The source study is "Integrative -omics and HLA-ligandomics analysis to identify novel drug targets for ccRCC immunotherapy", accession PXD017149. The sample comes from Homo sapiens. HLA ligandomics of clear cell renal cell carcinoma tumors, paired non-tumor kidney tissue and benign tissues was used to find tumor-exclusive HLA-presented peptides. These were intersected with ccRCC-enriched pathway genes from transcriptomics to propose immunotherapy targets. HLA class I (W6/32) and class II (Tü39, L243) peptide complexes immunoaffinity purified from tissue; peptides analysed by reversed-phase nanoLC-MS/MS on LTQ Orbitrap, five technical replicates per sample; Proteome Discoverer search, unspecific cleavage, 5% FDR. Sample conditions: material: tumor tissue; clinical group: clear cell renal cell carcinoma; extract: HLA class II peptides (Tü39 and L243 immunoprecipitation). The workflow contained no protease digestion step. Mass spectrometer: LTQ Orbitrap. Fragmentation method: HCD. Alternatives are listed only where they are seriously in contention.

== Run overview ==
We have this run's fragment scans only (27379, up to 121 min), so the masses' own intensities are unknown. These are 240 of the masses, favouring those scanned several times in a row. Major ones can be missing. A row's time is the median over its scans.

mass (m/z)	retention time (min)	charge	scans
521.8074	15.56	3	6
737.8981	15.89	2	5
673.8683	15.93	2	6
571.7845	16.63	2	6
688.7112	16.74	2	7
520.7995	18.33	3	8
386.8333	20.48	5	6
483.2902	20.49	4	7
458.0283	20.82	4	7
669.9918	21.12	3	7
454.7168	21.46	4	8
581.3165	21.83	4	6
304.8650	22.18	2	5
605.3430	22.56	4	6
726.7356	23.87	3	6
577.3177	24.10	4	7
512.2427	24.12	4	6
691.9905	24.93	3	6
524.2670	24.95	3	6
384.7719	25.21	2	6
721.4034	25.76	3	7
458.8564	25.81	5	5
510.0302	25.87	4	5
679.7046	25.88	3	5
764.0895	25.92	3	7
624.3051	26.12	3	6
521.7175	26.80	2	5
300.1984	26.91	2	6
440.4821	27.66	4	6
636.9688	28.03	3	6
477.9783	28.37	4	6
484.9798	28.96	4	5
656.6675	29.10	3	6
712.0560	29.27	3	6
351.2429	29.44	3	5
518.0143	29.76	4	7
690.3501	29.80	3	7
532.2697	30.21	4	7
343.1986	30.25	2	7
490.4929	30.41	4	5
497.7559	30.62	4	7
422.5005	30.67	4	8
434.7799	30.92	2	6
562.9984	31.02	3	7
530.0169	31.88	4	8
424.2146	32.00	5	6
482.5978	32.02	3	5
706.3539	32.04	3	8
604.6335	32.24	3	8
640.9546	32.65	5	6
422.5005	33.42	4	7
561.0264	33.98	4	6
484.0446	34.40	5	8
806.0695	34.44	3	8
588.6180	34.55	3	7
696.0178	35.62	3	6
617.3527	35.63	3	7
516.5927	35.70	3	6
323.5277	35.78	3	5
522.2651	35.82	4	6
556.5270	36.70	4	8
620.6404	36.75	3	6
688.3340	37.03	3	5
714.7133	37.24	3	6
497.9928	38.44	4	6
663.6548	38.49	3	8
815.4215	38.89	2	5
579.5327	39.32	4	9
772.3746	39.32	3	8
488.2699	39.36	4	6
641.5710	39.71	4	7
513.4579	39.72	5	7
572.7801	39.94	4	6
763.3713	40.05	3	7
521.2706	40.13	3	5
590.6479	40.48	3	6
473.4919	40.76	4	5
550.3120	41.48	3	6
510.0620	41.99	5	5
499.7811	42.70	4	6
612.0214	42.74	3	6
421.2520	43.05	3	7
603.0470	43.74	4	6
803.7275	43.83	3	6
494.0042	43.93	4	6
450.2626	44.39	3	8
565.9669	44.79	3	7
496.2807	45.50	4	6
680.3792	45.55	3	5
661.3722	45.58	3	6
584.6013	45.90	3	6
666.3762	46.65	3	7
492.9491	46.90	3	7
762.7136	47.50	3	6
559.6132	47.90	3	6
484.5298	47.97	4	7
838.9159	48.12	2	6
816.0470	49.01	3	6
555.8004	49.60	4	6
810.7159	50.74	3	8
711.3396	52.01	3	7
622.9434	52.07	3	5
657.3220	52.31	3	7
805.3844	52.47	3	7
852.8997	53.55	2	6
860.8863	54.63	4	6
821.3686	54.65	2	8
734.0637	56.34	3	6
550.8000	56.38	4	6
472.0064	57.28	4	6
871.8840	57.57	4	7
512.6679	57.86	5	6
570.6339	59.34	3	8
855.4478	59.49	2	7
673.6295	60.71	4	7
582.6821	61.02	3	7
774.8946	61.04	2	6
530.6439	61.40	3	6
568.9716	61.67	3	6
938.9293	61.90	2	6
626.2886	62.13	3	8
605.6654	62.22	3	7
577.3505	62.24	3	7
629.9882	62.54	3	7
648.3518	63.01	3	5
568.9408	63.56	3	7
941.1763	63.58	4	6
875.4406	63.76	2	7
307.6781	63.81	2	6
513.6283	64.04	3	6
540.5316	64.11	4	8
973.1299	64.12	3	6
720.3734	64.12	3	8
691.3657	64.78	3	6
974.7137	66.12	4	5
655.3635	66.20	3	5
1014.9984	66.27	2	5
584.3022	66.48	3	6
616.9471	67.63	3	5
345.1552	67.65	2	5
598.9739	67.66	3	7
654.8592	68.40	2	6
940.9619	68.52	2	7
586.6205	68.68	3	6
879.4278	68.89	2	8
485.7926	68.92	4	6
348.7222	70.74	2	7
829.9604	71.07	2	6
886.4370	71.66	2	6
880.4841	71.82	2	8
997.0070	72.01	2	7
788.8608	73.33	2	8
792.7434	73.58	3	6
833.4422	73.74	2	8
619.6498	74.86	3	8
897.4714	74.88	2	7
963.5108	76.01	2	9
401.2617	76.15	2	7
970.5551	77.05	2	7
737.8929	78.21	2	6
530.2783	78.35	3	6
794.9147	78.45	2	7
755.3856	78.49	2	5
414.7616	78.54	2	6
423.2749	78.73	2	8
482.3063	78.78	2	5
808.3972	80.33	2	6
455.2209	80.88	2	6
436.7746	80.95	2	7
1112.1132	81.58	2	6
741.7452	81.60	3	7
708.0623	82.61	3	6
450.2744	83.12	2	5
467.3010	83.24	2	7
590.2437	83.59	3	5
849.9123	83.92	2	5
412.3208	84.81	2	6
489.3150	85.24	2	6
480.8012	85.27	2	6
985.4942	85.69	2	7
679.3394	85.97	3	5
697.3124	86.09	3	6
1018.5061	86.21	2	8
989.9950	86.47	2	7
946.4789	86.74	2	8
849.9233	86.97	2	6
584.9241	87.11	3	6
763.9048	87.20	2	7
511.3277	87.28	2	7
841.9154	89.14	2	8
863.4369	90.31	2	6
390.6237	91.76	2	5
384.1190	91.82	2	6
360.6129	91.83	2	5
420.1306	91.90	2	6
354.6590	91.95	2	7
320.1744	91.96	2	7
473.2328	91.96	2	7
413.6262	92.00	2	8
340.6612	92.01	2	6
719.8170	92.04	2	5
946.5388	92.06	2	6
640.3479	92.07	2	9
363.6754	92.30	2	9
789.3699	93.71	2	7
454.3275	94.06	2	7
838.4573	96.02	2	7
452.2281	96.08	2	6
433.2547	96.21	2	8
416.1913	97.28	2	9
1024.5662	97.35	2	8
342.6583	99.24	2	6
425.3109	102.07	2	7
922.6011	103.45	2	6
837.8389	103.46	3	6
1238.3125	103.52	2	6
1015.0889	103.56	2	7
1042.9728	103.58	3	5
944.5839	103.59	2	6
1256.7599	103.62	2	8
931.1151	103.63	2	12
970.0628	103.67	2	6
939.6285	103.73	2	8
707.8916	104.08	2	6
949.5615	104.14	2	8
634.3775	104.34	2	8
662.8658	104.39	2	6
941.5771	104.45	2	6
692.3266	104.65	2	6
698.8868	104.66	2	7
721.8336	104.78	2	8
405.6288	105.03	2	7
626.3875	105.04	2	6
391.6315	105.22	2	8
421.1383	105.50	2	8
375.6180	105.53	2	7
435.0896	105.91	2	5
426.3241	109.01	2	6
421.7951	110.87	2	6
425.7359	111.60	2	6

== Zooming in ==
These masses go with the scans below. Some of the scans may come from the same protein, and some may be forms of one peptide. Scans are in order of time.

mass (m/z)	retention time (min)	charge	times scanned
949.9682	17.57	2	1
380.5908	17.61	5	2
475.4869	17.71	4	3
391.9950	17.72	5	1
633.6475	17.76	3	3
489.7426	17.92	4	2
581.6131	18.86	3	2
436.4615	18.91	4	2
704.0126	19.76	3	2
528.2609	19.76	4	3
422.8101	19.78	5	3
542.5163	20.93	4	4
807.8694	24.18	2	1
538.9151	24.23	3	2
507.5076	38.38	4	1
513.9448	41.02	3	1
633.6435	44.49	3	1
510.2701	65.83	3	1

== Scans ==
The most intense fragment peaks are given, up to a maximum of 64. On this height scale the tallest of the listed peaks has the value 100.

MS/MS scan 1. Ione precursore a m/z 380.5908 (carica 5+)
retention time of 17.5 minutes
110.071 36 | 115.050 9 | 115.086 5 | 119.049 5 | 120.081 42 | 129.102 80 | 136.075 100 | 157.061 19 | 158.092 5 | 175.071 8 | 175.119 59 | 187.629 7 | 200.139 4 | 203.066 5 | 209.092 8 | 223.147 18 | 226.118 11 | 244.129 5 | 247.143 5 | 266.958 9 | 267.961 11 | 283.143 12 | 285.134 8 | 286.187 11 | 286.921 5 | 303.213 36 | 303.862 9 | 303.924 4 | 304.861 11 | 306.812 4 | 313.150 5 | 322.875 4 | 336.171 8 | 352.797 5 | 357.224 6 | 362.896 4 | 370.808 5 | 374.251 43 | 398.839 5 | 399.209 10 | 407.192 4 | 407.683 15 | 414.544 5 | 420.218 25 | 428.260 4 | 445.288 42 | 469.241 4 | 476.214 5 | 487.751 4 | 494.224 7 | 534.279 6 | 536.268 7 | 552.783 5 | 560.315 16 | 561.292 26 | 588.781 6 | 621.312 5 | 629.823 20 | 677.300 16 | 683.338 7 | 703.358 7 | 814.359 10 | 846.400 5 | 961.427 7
Match: SDKYFHARGNYDAAKR (confidence 0.99)
Assignments:
* 110.071 = imm. H
* 120.081 = imm. F
* 136.075 = imm. Y
* 158.092 = y1-NH3
* 175.071 = a2
* 175.119 = y1
* 187.629 = y3++
* 200.139 = internal AK
* 203.066 = b2
* 223.147 = y4++
* 244.129 = internal DK
* 285.134 = internal FH
* 286.187 = y2-NH3
* 303.213 = y2
* 313.150 = b3-H2O
* 357.224 = y3-NH3
* 374.251 = y3
* 399.209 = internal ARGN
* 407.192 = internal DKY
* 420.218 = y11+++
* 428.260 = y4-NH3
* 445.288 = y4
* 469.241 = y12+++
* 476.214 = b4-H2O
* 494.224 = b4
* 552.783 = y10-NH3++
* 560.315 = y5
* 561.292 = y10++
* 588.781 = b10++
* 621.312 = y11-NH3++
* 629.823 = y11++
* 703.358 = y12++

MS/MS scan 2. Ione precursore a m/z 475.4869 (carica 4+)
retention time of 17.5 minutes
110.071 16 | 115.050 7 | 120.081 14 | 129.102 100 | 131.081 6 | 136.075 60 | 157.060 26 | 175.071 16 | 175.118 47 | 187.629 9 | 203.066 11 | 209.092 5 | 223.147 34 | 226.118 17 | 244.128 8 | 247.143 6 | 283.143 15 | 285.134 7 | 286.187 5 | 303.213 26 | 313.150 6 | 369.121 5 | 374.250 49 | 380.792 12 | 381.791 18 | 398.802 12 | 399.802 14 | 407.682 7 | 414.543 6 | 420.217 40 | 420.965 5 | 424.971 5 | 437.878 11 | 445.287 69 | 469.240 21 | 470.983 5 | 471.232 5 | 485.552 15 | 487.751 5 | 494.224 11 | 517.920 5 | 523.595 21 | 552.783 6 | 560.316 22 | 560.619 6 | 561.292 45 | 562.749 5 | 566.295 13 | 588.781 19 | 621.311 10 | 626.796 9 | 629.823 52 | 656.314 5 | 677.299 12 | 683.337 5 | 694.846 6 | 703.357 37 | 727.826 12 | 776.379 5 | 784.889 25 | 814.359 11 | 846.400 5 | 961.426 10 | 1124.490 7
The same neutral mass as scan 1, at another charge and at about the same time. The peaks in common include scan 1's y4, y4++, y5, y10++, y11++, y11+++, y12++ and y12+++.
Match: SDKYFHARGNYDAAKR (confidence 0.99)
Assignments:
* 110.071 = imm. H
* 120.081 = imm. F
* 136.075 = imm. Y
* 175.071 = a2
* 175.118 = y1
* 187.629 = y3++
* 203.066 = b2
* 223.147 = y4++
* 244.128 = internal DK
* 285.134 = internal FH
* 286.187 = y2-NH3
* 303.213 = y2
* 313.150 = b3-H2O
* 374.250 = y3
* 420.217 = y11+++
* 424.971 = y14++++
* 445.287 = y4
* 469.240 = y12+++
* 470.983 = prec-H2O++++
* 471.232 = prec-NH3++++
* 485.552 = b12+++
* 494.224 = b4
* 523.595 = y13+++
* 552.783 = y10-NH3++
* 560.316 = y5
* 561.292 = y10++
* 566.295 = y14+++
* 588.781 = b10++
* 621.311 = y11-NH3++
* 629.823 = y11++
* 694.846 = y12-NH3++
* 703.357 = y12++
* 727.826 = b12++
* 776.379 = y13-NH3++
* 784.889 = y13++

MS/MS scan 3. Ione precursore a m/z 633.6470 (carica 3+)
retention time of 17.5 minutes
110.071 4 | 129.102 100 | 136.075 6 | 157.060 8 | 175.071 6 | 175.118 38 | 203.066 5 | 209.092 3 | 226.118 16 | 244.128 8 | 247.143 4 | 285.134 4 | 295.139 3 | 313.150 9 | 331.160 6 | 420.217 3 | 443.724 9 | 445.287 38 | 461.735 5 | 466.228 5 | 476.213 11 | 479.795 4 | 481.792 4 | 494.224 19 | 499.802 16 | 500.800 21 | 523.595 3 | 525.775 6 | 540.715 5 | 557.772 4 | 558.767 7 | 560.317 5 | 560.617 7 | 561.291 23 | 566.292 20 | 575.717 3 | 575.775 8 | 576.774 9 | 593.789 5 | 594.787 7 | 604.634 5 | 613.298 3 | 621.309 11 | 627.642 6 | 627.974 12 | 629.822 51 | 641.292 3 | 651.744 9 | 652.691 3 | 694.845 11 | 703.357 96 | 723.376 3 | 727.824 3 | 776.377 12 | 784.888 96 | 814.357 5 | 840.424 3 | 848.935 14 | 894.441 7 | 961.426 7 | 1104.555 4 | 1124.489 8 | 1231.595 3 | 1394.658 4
Same neutral mass as scan 2, in a different charge state and at about the same time. Recurring here: that scan's y4, y5, y10++, y11++, y12++, y13++, y13+++ and y14+++.
Match: SDKYFHARGNYDAAKR (confidence 0.99)
Assignments:
* 110.071 = imm. H
* 136.075 = imm. Y
* 175.071 = a2
* 175.118 = y1
* 203.066 = b2
* 244.128 = internal DK
* 285.134 = internal FH
* 313.150 = b3-H2O
* 331.160 = b3
* 445.287 = y4
* 466.228 = a4
* 476.213 = b4-H2O
* 494.224 = b4
* 523.595 = y13+++
* 525.775 = y9++
* 560.317 = y5
* 561.291 = y10++
* 566.292 = y14+++
* 604.634 = y15+++
* 613.298 = a5
* 621.309 = y11-NH3++
* 627.642 = prec-H2O+++
* 627.974 = prec-NH3+++
* 629.822 = y11++
* 641.292 = b5
* 694.845 = y12-NH3++
* 703.357 = y12++
* 723.376 = y6
* 727.824 = b12++
* 776.377 = y13-NH3++
* 784.888 = y13++
* 840.424 = y14-NH3++
* 848.935 = y14++
* 894.441 = y8
* 1104.555 = y10-NH3

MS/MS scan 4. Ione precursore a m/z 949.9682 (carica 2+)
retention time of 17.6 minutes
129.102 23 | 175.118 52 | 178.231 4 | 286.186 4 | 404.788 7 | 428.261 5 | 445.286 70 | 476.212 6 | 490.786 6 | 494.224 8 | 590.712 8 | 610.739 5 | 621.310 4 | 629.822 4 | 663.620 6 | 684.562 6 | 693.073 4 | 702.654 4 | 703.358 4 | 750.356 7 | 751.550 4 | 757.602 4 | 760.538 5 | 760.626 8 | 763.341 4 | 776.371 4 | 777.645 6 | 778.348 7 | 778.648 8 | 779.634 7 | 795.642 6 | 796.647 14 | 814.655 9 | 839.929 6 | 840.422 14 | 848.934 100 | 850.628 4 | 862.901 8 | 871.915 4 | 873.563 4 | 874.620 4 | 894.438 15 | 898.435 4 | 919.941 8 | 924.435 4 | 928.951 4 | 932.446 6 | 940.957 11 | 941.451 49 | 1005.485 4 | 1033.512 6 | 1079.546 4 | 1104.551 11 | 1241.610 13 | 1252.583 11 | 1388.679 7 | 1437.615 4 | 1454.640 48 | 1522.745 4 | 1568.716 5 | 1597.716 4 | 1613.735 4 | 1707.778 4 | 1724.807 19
Same neutral mass as scan 3, in a different charge state and at about the same time. Shared peaks include that scan's b4, y1, y4, y8, y11++, y12++ and y14++.
Match: SDKYFHARGNYDAAKR (confidence 0.99)
Assignments:
* 175.118 = y1
* 286.186 = y2-NH3
* 428.261 = y4-NH3
* 445.286 = y4
* 476.212 = b4-H2O
* 494.224 = b4
* 621.310 = y11-NH3++
* 629.822 = y11++
* 703.358 = y12++
* 750.356 = a6
* 763.341 = b13++
* 776.371 = y13-NH3++
* 778.348 = b6
* 839.929 = y14-H2O++
* 840.422 = y14-NH3++
* 848.934 = y14++
* 862.901 = b15++
* 894.438 = y8
* 940.957 = prec-H2O++
* 941.451 = prec-NH3++
* 1005.485 = b8
* 1033.512 = y9-NH3
* 1104.551 = y10-NH3
* 1241.610 = y11-NH3
* 1388.679 = y12-NH3
* 1437.615 = b12-NH3
* 1454.640 = b12
* 1707.778 = b15-NH3
* 1724.807 = b15

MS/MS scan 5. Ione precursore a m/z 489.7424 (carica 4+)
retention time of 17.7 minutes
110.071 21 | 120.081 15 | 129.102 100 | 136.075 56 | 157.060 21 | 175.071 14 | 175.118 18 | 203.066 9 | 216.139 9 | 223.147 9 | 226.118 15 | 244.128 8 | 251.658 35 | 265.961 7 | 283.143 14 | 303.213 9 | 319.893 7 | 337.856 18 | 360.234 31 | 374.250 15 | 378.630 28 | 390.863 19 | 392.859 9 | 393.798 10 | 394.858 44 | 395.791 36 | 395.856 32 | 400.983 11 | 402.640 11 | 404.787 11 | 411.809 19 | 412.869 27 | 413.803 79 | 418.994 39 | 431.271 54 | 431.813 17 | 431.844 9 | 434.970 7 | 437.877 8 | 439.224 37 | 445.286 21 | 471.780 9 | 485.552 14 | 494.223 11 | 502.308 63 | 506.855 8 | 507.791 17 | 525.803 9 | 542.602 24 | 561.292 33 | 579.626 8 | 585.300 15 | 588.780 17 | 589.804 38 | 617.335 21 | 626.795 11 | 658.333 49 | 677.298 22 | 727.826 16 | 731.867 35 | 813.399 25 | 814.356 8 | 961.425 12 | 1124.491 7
Relative to scan 4, the neutral mass is about 57.02 Da heavier. Shared peaks include scan 4's b4. Moved by the same mass, divided by the ion's charge: that scan's y4 to 502.308 (y5 here), y11++ to 658.333 (y12++ here), y12++ to 731.867 (y13++ here).
Match: SDKYFHARGNYDAAKRG (confidence 0.99)
Assignments:
* 110.071 = imm. H
* 120.081 = imm. F
* 136.075 = imm. Y
* 175.071 = a2
* 203.066 = b2
* 216.139 = y4++
* 244.128 = internal DK
* 251.658 = y5++
* 360.234 = y3
* 392.859 = b10+++
* 431.271 = y4
* 439.224 = y12+++
* 485.552 = b12+++
* 494.223 = b4
* 502.308 = y5
* 542.602 = y14+++
* 585.300 = y15+++
* 588.780 = b10++
* 589.804 = y11++
* 617.335 = y6
* 658.333 = y12++
* 727.826 = b12++
* 731.867 = y13++
* 813.399 = y14++

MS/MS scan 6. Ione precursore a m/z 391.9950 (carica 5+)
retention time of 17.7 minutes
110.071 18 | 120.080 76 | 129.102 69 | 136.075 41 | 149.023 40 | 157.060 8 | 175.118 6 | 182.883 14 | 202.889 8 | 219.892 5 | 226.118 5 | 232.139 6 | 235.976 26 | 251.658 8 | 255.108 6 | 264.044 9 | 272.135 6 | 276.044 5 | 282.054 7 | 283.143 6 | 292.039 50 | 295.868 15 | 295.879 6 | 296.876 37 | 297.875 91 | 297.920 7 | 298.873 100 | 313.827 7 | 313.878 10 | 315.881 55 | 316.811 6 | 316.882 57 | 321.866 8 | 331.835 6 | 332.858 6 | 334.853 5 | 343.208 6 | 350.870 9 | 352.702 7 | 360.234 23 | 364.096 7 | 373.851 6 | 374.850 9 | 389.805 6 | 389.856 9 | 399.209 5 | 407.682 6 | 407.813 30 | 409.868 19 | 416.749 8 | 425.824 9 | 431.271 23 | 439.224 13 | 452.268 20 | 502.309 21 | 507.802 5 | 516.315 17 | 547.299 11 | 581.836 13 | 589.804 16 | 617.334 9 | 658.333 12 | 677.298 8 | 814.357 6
Same neutral mass as scan 5, at another charge and at about the same time. The peaks in common include scan 5's y3, y4, y5, y5++, y6, y11++, y12++ and y12+++.
Match: SDKYFHARGNYDAAKRG (confidence 0.90)
Assignments:
* 110.071 = imm. H
* 120.080 = imm. F
* 136.075 = imm. Y
* 232.139 = y2
* 251.658 = y5++
* 343.208 = y3-NH3
* 360.234 = y3
* 399.209 = internal ARGN
* 431.271 = y4
* 439.224 = y12+++
* 502.309 = y5
* 589.804 = y11++
* 617.334 = y6
* 658.333 = y12++

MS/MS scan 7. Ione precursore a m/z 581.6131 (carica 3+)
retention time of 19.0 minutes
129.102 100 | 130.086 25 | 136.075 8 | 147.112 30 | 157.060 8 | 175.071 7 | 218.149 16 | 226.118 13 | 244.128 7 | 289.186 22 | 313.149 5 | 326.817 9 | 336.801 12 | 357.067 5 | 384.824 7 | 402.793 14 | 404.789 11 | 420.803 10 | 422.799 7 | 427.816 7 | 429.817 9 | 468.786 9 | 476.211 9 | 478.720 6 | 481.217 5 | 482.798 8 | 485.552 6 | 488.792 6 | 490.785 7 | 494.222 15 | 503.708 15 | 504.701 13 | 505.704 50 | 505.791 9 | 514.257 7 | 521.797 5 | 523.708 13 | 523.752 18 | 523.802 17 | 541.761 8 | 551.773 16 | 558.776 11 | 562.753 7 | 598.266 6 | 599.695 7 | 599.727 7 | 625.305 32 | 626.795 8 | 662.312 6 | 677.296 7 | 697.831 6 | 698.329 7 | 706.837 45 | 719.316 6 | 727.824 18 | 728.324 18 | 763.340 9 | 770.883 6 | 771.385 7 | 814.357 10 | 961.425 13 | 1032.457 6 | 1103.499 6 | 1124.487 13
Compared with scan 1, this peptide measures about 156.10 Da lighter. The peaks in common include scan 1's b4. Shifted by that mass, divided by the ion's charge: that scan's y2 to 147.112 (y1 here), y3 to 218.149 (y2 here), y4 to 289.186 (y3 here), y11++ to 551.773 (y10++ here), y12++ to 625.305 (y11++ here).
Match: SDKYFHARGNYDAAK (confidence 0.99)
Assignments:
* 129.102 = y1-H2O
* 130.086 = y1-NH3
* 136.075 = imm. Y
* 147.112 = y1
* 175.071 = a2
* 218.149 = y2
* 289.186 = y3
* 313.149 = b3-H2O
* 476.211 = b4-H2O
* 494.222 = b4
* 514.257 = y13+++
* 551.773 = y10++
* 625.305 = y11++
* 697.831 = y12-H2O++
* 698.329 = y12-NH3++
* 706.837 = y12++
* 719.316 = b12-NH3++
* 727.824 = b12++
* 728.324 = b12++ iso1
* 763.340 = b13++
* 770.883 = y13++
* 771.385 = y13++ iso1

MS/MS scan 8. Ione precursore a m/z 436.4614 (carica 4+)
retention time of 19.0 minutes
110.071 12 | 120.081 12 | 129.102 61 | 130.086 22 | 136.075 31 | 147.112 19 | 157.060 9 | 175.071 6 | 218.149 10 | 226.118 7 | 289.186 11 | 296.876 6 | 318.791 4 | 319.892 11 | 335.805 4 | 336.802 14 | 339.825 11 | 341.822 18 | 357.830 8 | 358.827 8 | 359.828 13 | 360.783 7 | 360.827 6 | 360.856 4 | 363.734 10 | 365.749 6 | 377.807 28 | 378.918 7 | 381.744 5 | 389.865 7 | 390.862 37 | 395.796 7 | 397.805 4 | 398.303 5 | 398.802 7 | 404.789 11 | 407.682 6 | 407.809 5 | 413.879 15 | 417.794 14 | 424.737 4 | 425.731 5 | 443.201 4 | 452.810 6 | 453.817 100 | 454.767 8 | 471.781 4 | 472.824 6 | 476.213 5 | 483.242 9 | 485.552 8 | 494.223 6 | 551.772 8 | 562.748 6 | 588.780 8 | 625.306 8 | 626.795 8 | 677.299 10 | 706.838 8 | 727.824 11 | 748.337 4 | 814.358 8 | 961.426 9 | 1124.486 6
The same neutral mass as scan 7, in a different charge state and at about the same time. Shared peaks include that scan's b4, b12++, y1, y2, y3, y10++, y11++ and y12++.
Match: SDKYFHARGNYDAAK (confidence 0.99)
Assignments:
* 110.071 = imm. H
* 120.081 = imm. F
* 129.102 = y1-H2O
* 130.086 = y1-NH3
* 136.075 = imm. Y
* 147.112 = y1
* 175.071 = a2
* 218.149 = y2
* 289.186 = y3
* 476.213 = b4-H2O
* 483.242 = y9++
* 485.552 = b12+++
* 494.223 = b4
* 551.772 = y10++
* 588.780 = b10++
* 625.306 = y11++
* 706.838 = y12++
* 727.824 = b12++

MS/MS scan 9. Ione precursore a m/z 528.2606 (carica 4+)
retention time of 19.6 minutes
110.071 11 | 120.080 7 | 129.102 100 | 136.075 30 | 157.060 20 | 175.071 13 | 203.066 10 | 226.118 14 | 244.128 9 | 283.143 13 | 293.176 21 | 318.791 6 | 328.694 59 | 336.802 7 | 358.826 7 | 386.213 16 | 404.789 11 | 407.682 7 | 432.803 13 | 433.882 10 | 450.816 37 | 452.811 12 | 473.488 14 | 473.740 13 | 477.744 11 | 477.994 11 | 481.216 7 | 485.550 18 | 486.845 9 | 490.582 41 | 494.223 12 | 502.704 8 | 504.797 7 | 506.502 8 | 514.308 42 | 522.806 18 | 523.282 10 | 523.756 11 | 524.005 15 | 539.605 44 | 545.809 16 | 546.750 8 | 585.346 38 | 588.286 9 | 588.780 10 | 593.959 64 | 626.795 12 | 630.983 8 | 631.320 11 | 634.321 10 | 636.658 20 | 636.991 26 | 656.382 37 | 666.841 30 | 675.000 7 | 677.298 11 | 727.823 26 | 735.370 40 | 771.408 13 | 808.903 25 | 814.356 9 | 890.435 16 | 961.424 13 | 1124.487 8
Against scan 5, the neutral mass is about 154.07 Da heavier. Shared peaks include that scan's b2, b4, b10++, b12++ and b12+++. Moved by the same mass, divided by the ion's charge: that scan's y3 to 514.308 (y5 here), y4 to 585.346 (y6 here), y4++ to 293.176 (y6++ here), y5 to 656.382 (y7 here), y5++ to 328.694 (y7++ here).
Match: SDKYFHARGNYDAAKRGPG (confidence 0.99)
Assignments:
* 110.071 = imm. H
* 120.080 = imm. F
* 136.075 = imm. Y
* 175.071 = a2
* 203.066 = b2
* 244.128 = internal DK
* 293.176 = y6++
* 328.694 = y7++
* 386.213 = y4
* 477.744 = y17++++
* 477.994 = y17++++ iso1
* 485.550 = b12+++
* 490.582 = y14+++
* 494.223 = b4
* 506.502 = y18++++
* 514.308 = y5
* 523.756 = prec-H2O++++
* 524.005 = prec-NH3++++
* 539.605 = y15+++
* 585.346 = y6
* 588.780 = b10++
* 593.959 = y16+++
* 631.320 = y12++
* 636.658 = y17+++
* 636.991 = y17+++ iso1
* 656.382 = y7
* 666.841 = y13++
* 675.000 = y18+++
* 727.823 = b12++
* 735.370 = y14++
* 771.408 = y8
* 808.903 = y15++
* 890.435 = y16++

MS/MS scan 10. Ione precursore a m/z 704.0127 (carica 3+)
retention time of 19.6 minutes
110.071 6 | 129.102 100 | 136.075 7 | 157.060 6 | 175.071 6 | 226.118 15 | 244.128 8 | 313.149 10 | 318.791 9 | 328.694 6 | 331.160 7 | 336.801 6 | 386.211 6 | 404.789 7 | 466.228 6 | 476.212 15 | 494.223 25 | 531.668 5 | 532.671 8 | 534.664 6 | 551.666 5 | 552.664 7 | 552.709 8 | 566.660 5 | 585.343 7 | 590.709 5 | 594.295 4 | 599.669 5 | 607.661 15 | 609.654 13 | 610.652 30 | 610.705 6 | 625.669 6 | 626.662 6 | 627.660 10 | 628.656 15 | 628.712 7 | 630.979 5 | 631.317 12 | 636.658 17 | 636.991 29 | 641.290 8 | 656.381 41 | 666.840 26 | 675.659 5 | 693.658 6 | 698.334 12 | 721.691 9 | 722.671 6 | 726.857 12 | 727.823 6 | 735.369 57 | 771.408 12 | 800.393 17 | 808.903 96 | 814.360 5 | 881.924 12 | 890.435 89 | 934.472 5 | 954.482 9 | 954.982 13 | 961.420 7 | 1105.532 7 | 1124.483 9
The same neutral mass as scan 9, in a different charge state and at about the same time. Shared peaks include that scan's y7++, y8, y12++, y13++, y14++, y15++, y16++ and y17+++.
Match: SDKYFHARGNYDAAKRGPG (confidence 0.99)
Assignments:
* 110.071 = imm. H
* 136.075 = imm. Y
* 175.071 = a2
* 244.128 = internal DK
* 313.149 = b3-H2O
* 328.694 = y7++
* 331.160 = b3
* 386.211 = y4
* 466.228 = a4
* 476.212 = b4-H2O
* 494.223 = b4
* 585.343 = y6
* 631.317 = y12++
* 636.658 = y17+++
* 636.991 = y17+++ iso1
* 641.290 = b5
* 656.381 = y7
* 666.840 = y13++
* 698.334 = prec-NH3+++
* 726.857 = y14-NH3++
* 727.823 = b12++
* 735.369 = y14++
* 771.408 = y8
* 800.393 = y15-NH3++
* 808.903 = y15++
* 881.924 = y16-NH3++
* 890.435 = y16++
* 934.472 = y9
* 954.482 = y17++
* 954.982 = y17++ iso1
* 1105.532 = y11

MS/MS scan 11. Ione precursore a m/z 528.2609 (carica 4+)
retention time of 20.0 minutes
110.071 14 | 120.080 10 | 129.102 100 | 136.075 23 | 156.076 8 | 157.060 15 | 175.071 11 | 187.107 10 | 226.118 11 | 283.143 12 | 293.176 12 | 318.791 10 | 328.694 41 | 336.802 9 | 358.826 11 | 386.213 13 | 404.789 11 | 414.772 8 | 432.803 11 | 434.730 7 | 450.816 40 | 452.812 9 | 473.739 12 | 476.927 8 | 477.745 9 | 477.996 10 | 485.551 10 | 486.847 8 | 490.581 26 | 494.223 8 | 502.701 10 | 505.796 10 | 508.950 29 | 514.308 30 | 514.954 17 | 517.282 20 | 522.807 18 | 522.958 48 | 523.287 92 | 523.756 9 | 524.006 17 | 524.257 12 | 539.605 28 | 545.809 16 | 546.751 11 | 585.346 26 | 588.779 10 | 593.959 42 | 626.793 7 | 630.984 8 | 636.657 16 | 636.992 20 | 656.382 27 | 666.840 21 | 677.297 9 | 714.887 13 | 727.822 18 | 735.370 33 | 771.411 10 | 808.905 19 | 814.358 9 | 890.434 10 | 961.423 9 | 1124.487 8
Same precursor as scan 9 and at about the same time. Recurring here: scan 9's y14++, y14+++, y15++, y15+++, y16++, y16+++, y17+++ and y17++++.
Match: SDKYFHARGNYDAAKRGPG (confidence 0.99)
Assignments:
* 110.071 = imm. H
* 120.080 = imm. F
* 136.075 = imm. Y
* 175.071 = a2
* 293.176 = y6++
* 328.694 = y7++
* 386.213 = y4
* 477.745 = y17++++
* 477.996 = y17++++ iso1
* 485.551 = b12+++
* 490.581 = y14+++
* 494.223 = b4
* 514.308 = y5
* 523.756 = prec-H2O++++
* 524.006 = prec-NH3++++
* 524.257 = prec-NH3++++ iso1
* 539.605 = y15+++
* 585.346 = y6
* 588.779 = b10++
* 593.959 = y16+++
* 636.657 = y17+++
* 636.992 = y17+++ iso1
* 656.382 = y7
* 666.840 = y13++
* 727.822 = b12++
* 735.370 = y14++
* 771.411 = y8
* 808.905 = y15++
* 890.434 = y16++

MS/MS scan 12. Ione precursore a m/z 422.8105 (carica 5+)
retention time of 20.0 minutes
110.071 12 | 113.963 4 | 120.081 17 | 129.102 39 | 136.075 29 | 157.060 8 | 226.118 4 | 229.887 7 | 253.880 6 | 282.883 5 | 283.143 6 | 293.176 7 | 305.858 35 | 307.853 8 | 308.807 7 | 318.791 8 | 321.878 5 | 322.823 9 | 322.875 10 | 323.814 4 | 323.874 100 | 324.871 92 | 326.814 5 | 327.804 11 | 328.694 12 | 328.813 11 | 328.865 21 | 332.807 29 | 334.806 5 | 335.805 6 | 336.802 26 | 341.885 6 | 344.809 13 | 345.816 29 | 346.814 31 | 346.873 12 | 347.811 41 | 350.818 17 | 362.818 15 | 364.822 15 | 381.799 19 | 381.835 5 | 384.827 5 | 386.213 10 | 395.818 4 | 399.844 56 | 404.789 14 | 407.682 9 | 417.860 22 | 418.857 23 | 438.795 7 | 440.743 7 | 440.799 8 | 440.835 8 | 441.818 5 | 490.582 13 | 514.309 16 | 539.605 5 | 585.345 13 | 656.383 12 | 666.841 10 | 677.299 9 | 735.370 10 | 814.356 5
Same neutral mass as scan 10, at another charge and at about the same time. Shared peaks include that scan's y4, y6, y7, y7++, y13++ and y14++.
Match: SDKYFHARGNYDAAKRGPG (confidence 0.90)
Assignments:
* 110.071 = imm. H
* 120.081 = imm. F
* 136.075 = imm. Y
* 293.176 = y6++
* 328.694 = y7++
* 386.213 = y4
* 490.582 = y14+++
* 514.309 = y5
* 539.605 = y15+++
* 585.345 = y6
* 656.383 = y7
* 666.841 = y13++
* 735.370 = y14++

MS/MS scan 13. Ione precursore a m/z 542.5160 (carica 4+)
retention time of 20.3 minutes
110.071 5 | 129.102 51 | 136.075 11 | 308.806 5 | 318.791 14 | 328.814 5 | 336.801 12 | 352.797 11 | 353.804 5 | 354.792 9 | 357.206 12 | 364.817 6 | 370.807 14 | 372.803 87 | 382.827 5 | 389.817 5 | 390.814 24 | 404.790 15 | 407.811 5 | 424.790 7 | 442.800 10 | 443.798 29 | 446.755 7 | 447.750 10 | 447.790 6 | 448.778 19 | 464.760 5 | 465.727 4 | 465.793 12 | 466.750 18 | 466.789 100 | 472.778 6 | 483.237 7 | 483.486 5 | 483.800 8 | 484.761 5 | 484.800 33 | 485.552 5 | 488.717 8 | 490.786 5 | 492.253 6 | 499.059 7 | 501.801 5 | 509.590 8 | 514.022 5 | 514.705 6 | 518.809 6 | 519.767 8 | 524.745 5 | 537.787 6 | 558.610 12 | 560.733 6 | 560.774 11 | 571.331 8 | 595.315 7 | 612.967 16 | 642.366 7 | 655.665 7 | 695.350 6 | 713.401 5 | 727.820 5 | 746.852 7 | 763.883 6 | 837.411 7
Relative to scan 10, this peptide measures about 57.02 Da heavier. The peaks in common include that scan's b12++. Shifted by that mass, divided by the ion's charge: that scan's y6 to 642.366 (y7 here), y7 to 713.401 (y8 here), y7++ to 357.206 (y8++ here), y13++ to 695.350 (y14++ here), y14++ to 763.883 (y15++ here).
Match: SDKYFHARGNYDAAKRGPGG (confidence 0.90)
Assignments:
* 110.071 = imm. H
* 136.075 = imm. Y
* 357.206 = y8++
* 485.552 = b12+++
* 509.590 = y15+++
* 558.610 = y16+++
* 571.331 = y6
* 612.967 = y17+++
* 642.366 = y7
* 655.665 = y18+++
* 695.350 = y14++
* 713.401 = y8
* 727.820 = b12++
* 763.883 = y15++
* 837.411 = y16++

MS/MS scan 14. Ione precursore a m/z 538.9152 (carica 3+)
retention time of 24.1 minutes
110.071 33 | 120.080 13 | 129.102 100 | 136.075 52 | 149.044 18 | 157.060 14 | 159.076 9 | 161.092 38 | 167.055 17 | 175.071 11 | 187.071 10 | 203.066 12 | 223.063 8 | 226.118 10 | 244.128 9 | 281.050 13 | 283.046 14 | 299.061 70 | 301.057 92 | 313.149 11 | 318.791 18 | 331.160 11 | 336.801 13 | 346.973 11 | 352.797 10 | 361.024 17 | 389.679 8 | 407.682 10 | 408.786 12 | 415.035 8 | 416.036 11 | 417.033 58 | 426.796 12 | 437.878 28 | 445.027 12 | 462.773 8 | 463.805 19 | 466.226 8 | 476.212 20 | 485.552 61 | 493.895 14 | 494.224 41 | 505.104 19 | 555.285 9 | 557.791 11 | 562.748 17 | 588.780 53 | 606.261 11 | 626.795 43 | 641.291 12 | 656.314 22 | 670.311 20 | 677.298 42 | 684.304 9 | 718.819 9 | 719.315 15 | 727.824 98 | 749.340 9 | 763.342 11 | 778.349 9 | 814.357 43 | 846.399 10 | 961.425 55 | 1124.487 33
Against scan 8, the neutral mass is about 128.09 Da lighter. Shared peaks include that scan's b4, b10++ and b12++. Shifted by that mass: that scan's y3 to 161.092 (y2 here).
Match: SDKYFHARGNYDAA (confidence 0.99)
Assignments:
* 110.071 = imm. H
* 120.080 = imm. F
* 136.075 = imm. Y
* 161.092 = y2
* 175.071 = a2
* 203.066 = b2
* 313.149 = b3-H2O
* 331.160 = b3
* 389.679 = b6++
* 466.226 = a4
* 476.212 = b4-H2O
* 494.224 = b4
* 588.780 = b10++
* 641.291 = b5
* 670.311 = b11++
* 718.819 = b12-H2O++
* 719.315 = b12-NH3++
* 727.824 = b12++
* 763.342 = b13++
* 778.349 = b6

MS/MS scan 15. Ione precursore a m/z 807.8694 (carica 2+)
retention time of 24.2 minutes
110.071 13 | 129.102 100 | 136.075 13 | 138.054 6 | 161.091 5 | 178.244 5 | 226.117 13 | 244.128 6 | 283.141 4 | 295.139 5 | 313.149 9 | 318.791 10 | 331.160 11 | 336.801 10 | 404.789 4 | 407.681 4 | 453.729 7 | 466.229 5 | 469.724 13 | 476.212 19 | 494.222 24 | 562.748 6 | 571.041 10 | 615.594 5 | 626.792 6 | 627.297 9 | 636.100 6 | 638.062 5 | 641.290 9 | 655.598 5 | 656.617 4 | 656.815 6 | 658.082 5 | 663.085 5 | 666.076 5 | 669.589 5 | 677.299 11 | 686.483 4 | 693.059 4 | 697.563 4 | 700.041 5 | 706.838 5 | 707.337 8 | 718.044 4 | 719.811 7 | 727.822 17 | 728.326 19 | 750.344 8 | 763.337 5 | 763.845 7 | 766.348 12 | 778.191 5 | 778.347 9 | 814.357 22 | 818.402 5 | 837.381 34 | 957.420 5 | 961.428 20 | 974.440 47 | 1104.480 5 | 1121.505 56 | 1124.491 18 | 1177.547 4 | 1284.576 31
Same neutral mass as scan 14, at another charge and at about the same time. Recurring here: scan 14's b3, b4, b5, b6, b12++, b13++ and y2.
Match: SDKYFHARGNYDAA (confidence 0.99)
Assignments:
* 110.071 = imm. H
* 136.075 = imm. Y
* 161.091 = y2
* 244.128 = internal DK
* 313.149 = b3-H2O
* 331.160 = b3
* 466.229 = a4
* 476.212 = b4-H2O
* 494.222 = b4
* 641.290 = b5
* 706.838 = y12++
* 727.822 = b12++
* 728.326 = b12++ iso1
* 763.337 = b13++
* 766.348 = y7
* 778.347 = b6
* 837.381 = y8
* 957.420 = y9-NH3
* 974.440 = y9
* 1104.480 = y10-NH3
* 1121.505 = y10
* 1284.576 = y11

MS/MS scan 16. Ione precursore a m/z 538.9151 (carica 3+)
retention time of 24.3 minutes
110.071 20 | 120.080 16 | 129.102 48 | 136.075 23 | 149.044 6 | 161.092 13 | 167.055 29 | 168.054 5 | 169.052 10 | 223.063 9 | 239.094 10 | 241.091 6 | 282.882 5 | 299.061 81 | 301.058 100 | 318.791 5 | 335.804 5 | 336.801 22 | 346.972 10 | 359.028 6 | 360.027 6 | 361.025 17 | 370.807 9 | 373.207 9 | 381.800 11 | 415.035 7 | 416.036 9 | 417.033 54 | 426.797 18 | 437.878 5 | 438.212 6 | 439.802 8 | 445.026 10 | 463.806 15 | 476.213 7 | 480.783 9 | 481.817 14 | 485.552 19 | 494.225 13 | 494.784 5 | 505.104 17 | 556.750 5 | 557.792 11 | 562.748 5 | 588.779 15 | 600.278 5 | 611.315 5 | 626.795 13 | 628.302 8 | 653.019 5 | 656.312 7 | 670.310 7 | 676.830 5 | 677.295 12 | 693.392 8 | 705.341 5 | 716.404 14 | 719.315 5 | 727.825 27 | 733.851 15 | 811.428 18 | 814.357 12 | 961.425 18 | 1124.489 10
The same precursor as scan 14 and at about the same time. Recurring here: that scan's b4, b10++, b11++, b12++ and y2.
Match: SDKYFHARGNYDAA (confidence 0.90)
Assignments:
* 110.071 = imm. H
* 120.080 = imm. F
* 136.075 = imm. Y
* 161.092 = y2
* 476.213 = b4-H2O
* 494.225 = b4
* 588.779 = b10++
* 670.310 = b11++
* 719.315 = b12-NH3++
* 727.825 = b12++
Likely also present: KKATYTISITHPKE (3+), giving y3 373.207, y5 611.315, b6 693.392, y7 811.428

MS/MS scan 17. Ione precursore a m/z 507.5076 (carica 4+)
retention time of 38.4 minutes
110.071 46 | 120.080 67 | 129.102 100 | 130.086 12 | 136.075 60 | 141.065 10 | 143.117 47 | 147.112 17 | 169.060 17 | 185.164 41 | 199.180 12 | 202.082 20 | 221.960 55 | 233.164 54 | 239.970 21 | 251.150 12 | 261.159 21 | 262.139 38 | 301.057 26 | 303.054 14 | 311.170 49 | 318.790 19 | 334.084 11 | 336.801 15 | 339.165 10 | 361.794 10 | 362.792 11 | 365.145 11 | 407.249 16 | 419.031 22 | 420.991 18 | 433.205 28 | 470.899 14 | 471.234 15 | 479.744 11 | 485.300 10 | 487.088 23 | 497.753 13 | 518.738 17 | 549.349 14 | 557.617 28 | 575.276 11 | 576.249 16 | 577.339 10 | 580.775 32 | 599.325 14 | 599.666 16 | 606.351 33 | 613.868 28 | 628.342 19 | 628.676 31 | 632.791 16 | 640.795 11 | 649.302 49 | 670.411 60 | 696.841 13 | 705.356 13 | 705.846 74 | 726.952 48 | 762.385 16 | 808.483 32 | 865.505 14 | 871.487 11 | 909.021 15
Match: EGGIFILHGNRGVYHDDK (confidence 0.90)
Assignments:
* 110.071 = imm. H
* 120.080 = imm. F
* 129.102 = y1-H2O
* 130.086 = y1-NH3
* 136.075 = imm. Y
* 147.112 = y1
* 169.060 = b2-H2O
* 262.139 = y2
* 339.165 = b4-H2O
* 433.205 = y11+++
* 470.899 = y12+++
* 471.234 = y12+++ iso1
* 557.617 = y14+++
* 580.775 = y10++
* 640.795 = y11-NH3++
* 649.302 = y11++
* 696.841 = y12-H2O++
* 705.846 = y12++
* 762.385 = y13++

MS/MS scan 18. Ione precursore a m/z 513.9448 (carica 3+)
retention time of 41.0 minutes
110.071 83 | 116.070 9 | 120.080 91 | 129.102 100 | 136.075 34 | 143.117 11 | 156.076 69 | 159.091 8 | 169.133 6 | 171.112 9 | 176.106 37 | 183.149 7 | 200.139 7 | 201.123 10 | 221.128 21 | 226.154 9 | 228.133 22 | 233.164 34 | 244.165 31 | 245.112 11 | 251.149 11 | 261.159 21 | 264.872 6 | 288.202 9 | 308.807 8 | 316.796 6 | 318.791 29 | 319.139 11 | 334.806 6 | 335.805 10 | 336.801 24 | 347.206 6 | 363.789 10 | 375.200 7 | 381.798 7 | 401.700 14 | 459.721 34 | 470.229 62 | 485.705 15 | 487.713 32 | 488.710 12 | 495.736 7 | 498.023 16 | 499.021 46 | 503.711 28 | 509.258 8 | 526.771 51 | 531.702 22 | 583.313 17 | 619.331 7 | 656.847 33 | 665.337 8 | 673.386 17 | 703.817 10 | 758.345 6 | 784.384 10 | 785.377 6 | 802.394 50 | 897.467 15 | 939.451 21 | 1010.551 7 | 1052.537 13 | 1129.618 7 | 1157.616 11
Match: GGIFILHGNRGVYH (confidence 0.99)
Assignments:
* 110.071 = imm. H
* 120.080 = imm. F
* 136.075 = imm. Y
* 143.117 = internal GI-CO
* 156.076 = y1
* 171.112 = internal GI
* 200.139 = a3
* 228.133 = b3
* 233.164 = internal IF-CO
* 251.149 = internal LH
* 261.159 = internal IF
* 319.139 = y2
* 347.206 = a4
* 375.200 = b4
* 401.700 = y7++
* 470.229 = y8++
* 526.771 = y9++
* 583.313 = y10++
* 656.847 = y11++
* 802.394 = y7
* 939.451 = y8
* 1052.537 = y9

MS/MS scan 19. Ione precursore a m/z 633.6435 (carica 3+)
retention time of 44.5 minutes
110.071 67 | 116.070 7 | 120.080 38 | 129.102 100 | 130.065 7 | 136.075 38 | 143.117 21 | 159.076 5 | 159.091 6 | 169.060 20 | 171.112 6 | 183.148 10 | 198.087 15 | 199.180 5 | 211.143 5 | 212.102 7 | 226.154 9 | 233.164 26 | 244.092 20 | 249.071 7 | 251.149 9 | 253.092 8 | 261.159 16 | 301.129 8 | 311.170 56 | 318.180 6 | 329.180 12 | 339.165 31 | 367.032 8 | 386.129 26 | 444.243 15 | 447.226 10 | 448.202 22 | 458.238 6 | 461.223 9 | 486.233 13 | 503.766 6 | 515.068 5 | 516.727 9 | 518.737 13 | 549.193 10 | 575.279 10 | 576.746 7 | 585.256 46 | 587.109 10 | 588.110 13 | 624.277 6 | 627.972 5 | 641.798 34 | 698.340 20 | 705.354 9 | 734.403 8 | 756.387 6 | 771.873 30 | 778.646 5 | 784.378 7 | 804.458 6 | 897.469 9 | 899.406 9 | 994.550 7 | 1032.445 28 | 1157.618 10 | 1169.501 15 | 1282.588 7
Against scan 17, the neutral mass is about 128.09 Da lighter. Moved by the same mass, divided by the ion's charge: scan 17's y10++ to 516.727 (y9++ here), y11++ to 585.256 (y10++ here), y12++ to 641.798 (y11++ here), y13++ to 698.340 (y12++ here).
Match: EGGIFILHGNRGVYHDD (confidence 0.99)
Assignments:
* 110.071 = imm. H
* 120.080 = imm. F
* 136.075 = imm. Y
* 143.117 = internal GI-CO
* 159.076 = a2
* 169.060 = b2-H2O
* 171.112 = internal GI
* 233.164 = internal IF-CO
* 244.092 = b3
* 249.071 = y2
* 251.149 = internal LH
* 253.092 = internal HD
* 261.159 = internal IF
* 301.129 = internal YH
* 318.180 = internal GIF
* 339.165 = b4-H2O
* 386.129 = y3
* 486.233 = b5-H2O
* 516.727 = y9++
* 549.193 = y4
* 576.746 = y10-NH3++
* 585.256 = y10++
* 641.798 = y11++
* 698.340 = y12++
* 771.873 = y13++
* 1032.445 = y9
* 1169.501 = y10
* 1282.588 = y11

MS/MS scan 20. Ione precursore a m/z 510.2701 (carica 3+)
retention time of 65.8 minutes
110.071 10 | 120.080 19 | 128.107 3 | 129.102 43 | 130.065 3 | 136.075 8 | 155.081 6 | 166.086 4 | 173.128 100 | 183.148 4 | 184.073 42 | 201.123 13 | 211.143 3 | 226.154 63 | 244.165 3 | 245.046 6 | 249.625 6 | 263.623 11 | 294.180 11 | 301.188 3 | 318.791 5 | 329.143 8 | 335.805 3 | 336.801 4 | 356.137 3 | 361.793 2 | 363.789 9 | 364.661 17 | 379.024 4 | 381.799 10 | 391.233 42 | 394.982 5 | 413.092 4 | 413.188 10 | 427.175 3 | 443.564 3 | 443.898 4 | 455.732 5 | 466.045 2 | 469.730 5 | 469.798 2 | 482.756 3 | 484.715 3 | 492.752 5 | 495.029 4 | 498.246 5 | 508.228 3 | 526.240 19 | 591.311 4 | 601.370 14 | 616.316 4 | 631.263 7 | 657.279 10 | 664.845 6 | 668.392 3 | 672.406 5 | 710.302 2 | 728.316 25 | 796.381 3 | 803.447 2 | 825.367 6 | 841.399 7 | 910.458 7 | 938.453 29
Match: SLPGFSHMAPLPKF (confidence 0.99)
Assignments:
* 110.071 = imm. H
* 120.080 = imm. F
* 166.086 = y1
* 173.128 = a2
* 201.123 = b2
* 294.180 = y2
* 301.188 = y5++
* 356.137 = internal SHM
* 391.233 = y3
* 427.175 = internal SHMA
* 443.564 = y12+++
* 443.898 = y12+++ iso1
* 526.240 = internal PGFSH
* 601.370 = y5
* 616.316 = y11++
* 657.279 = internal PGFSHM
* 664.845 = y12++
* 672.406 = y6
* 803.447 = y7

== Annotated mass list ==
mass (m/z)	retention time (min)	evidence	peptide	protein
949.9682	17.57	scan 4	SDKYFHARGNYDAAKR	SAA1 (or a close relative)
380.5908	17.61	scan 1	SDKYFHARGNYDAAKR	SAA1 (or a close relative)
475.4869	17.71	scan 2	SDKYFHARGNYDAAKR	SAA1 (or a close relative)
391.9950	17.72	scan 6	SDKYFHARGNYDAAKRG	SAA1 (or a close relative)
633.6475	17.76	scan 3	SDKYFHARGNYDAAKR	SAA1 (or a close relative)
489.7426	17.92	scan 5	SDKYFHARGNYDAAKRG	SAA1 (or a close relative)
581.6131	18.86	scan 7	SDKYFHARGNYDAAK	SAA1 (or a close relative)
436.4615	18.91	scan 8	SDKYFHARGNYDAAK	SAA1 (or a close relative)
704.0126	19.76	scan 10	SDKYFHARGNYDAAKRGPG	SAA1 (or a close relative)
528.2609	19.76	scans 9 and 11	SDKYFHARGNYDAAKRGPG	SAA1 (or a close relative)
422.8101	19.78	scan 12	SDKYFHARGNYDAAKRGPG	SAA1 (or a close relative)
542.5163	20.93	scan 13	SDKYFHARGNYDAAKRGPGG	SAA1 (or a close relative)
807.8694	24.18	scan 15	SDKYFHARGNYDAA	SAA1 (or a close relative)
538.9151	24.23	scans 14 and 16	SDKYFHARGNYDAA	SAA1 (or a close relative)
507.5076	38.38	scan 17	EGGIFILHGNRGVYHDDK	GXYLT1
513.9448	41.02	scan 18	GGIFILHGNRGVYH	GXYLT1
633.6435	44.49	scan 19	EGGIFILHGNRGVYHDD	GXYLT1
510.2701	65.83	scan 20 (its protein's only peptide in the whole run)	SLPGFSHMAPLPKF	APOF (rests on one peptide)

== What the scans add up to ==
- Scans 1, 2, 3, 4, 5, 6, 7, 8, 9, 10, 11, 12, 13, 14, 15 and 16: 6 peptides of Serum amyloid A-1 protein (SAA1, P0DJI8). These scans cover residues 50-69 of its 122 residues. Each could also come from a close relative.
- Scans 17, 18 and 19: 3 peptides of Glucoside xylosyltransferase 1 (GXYLT1, Q4G148). These scans cover residues 357-374 of its 440 residues.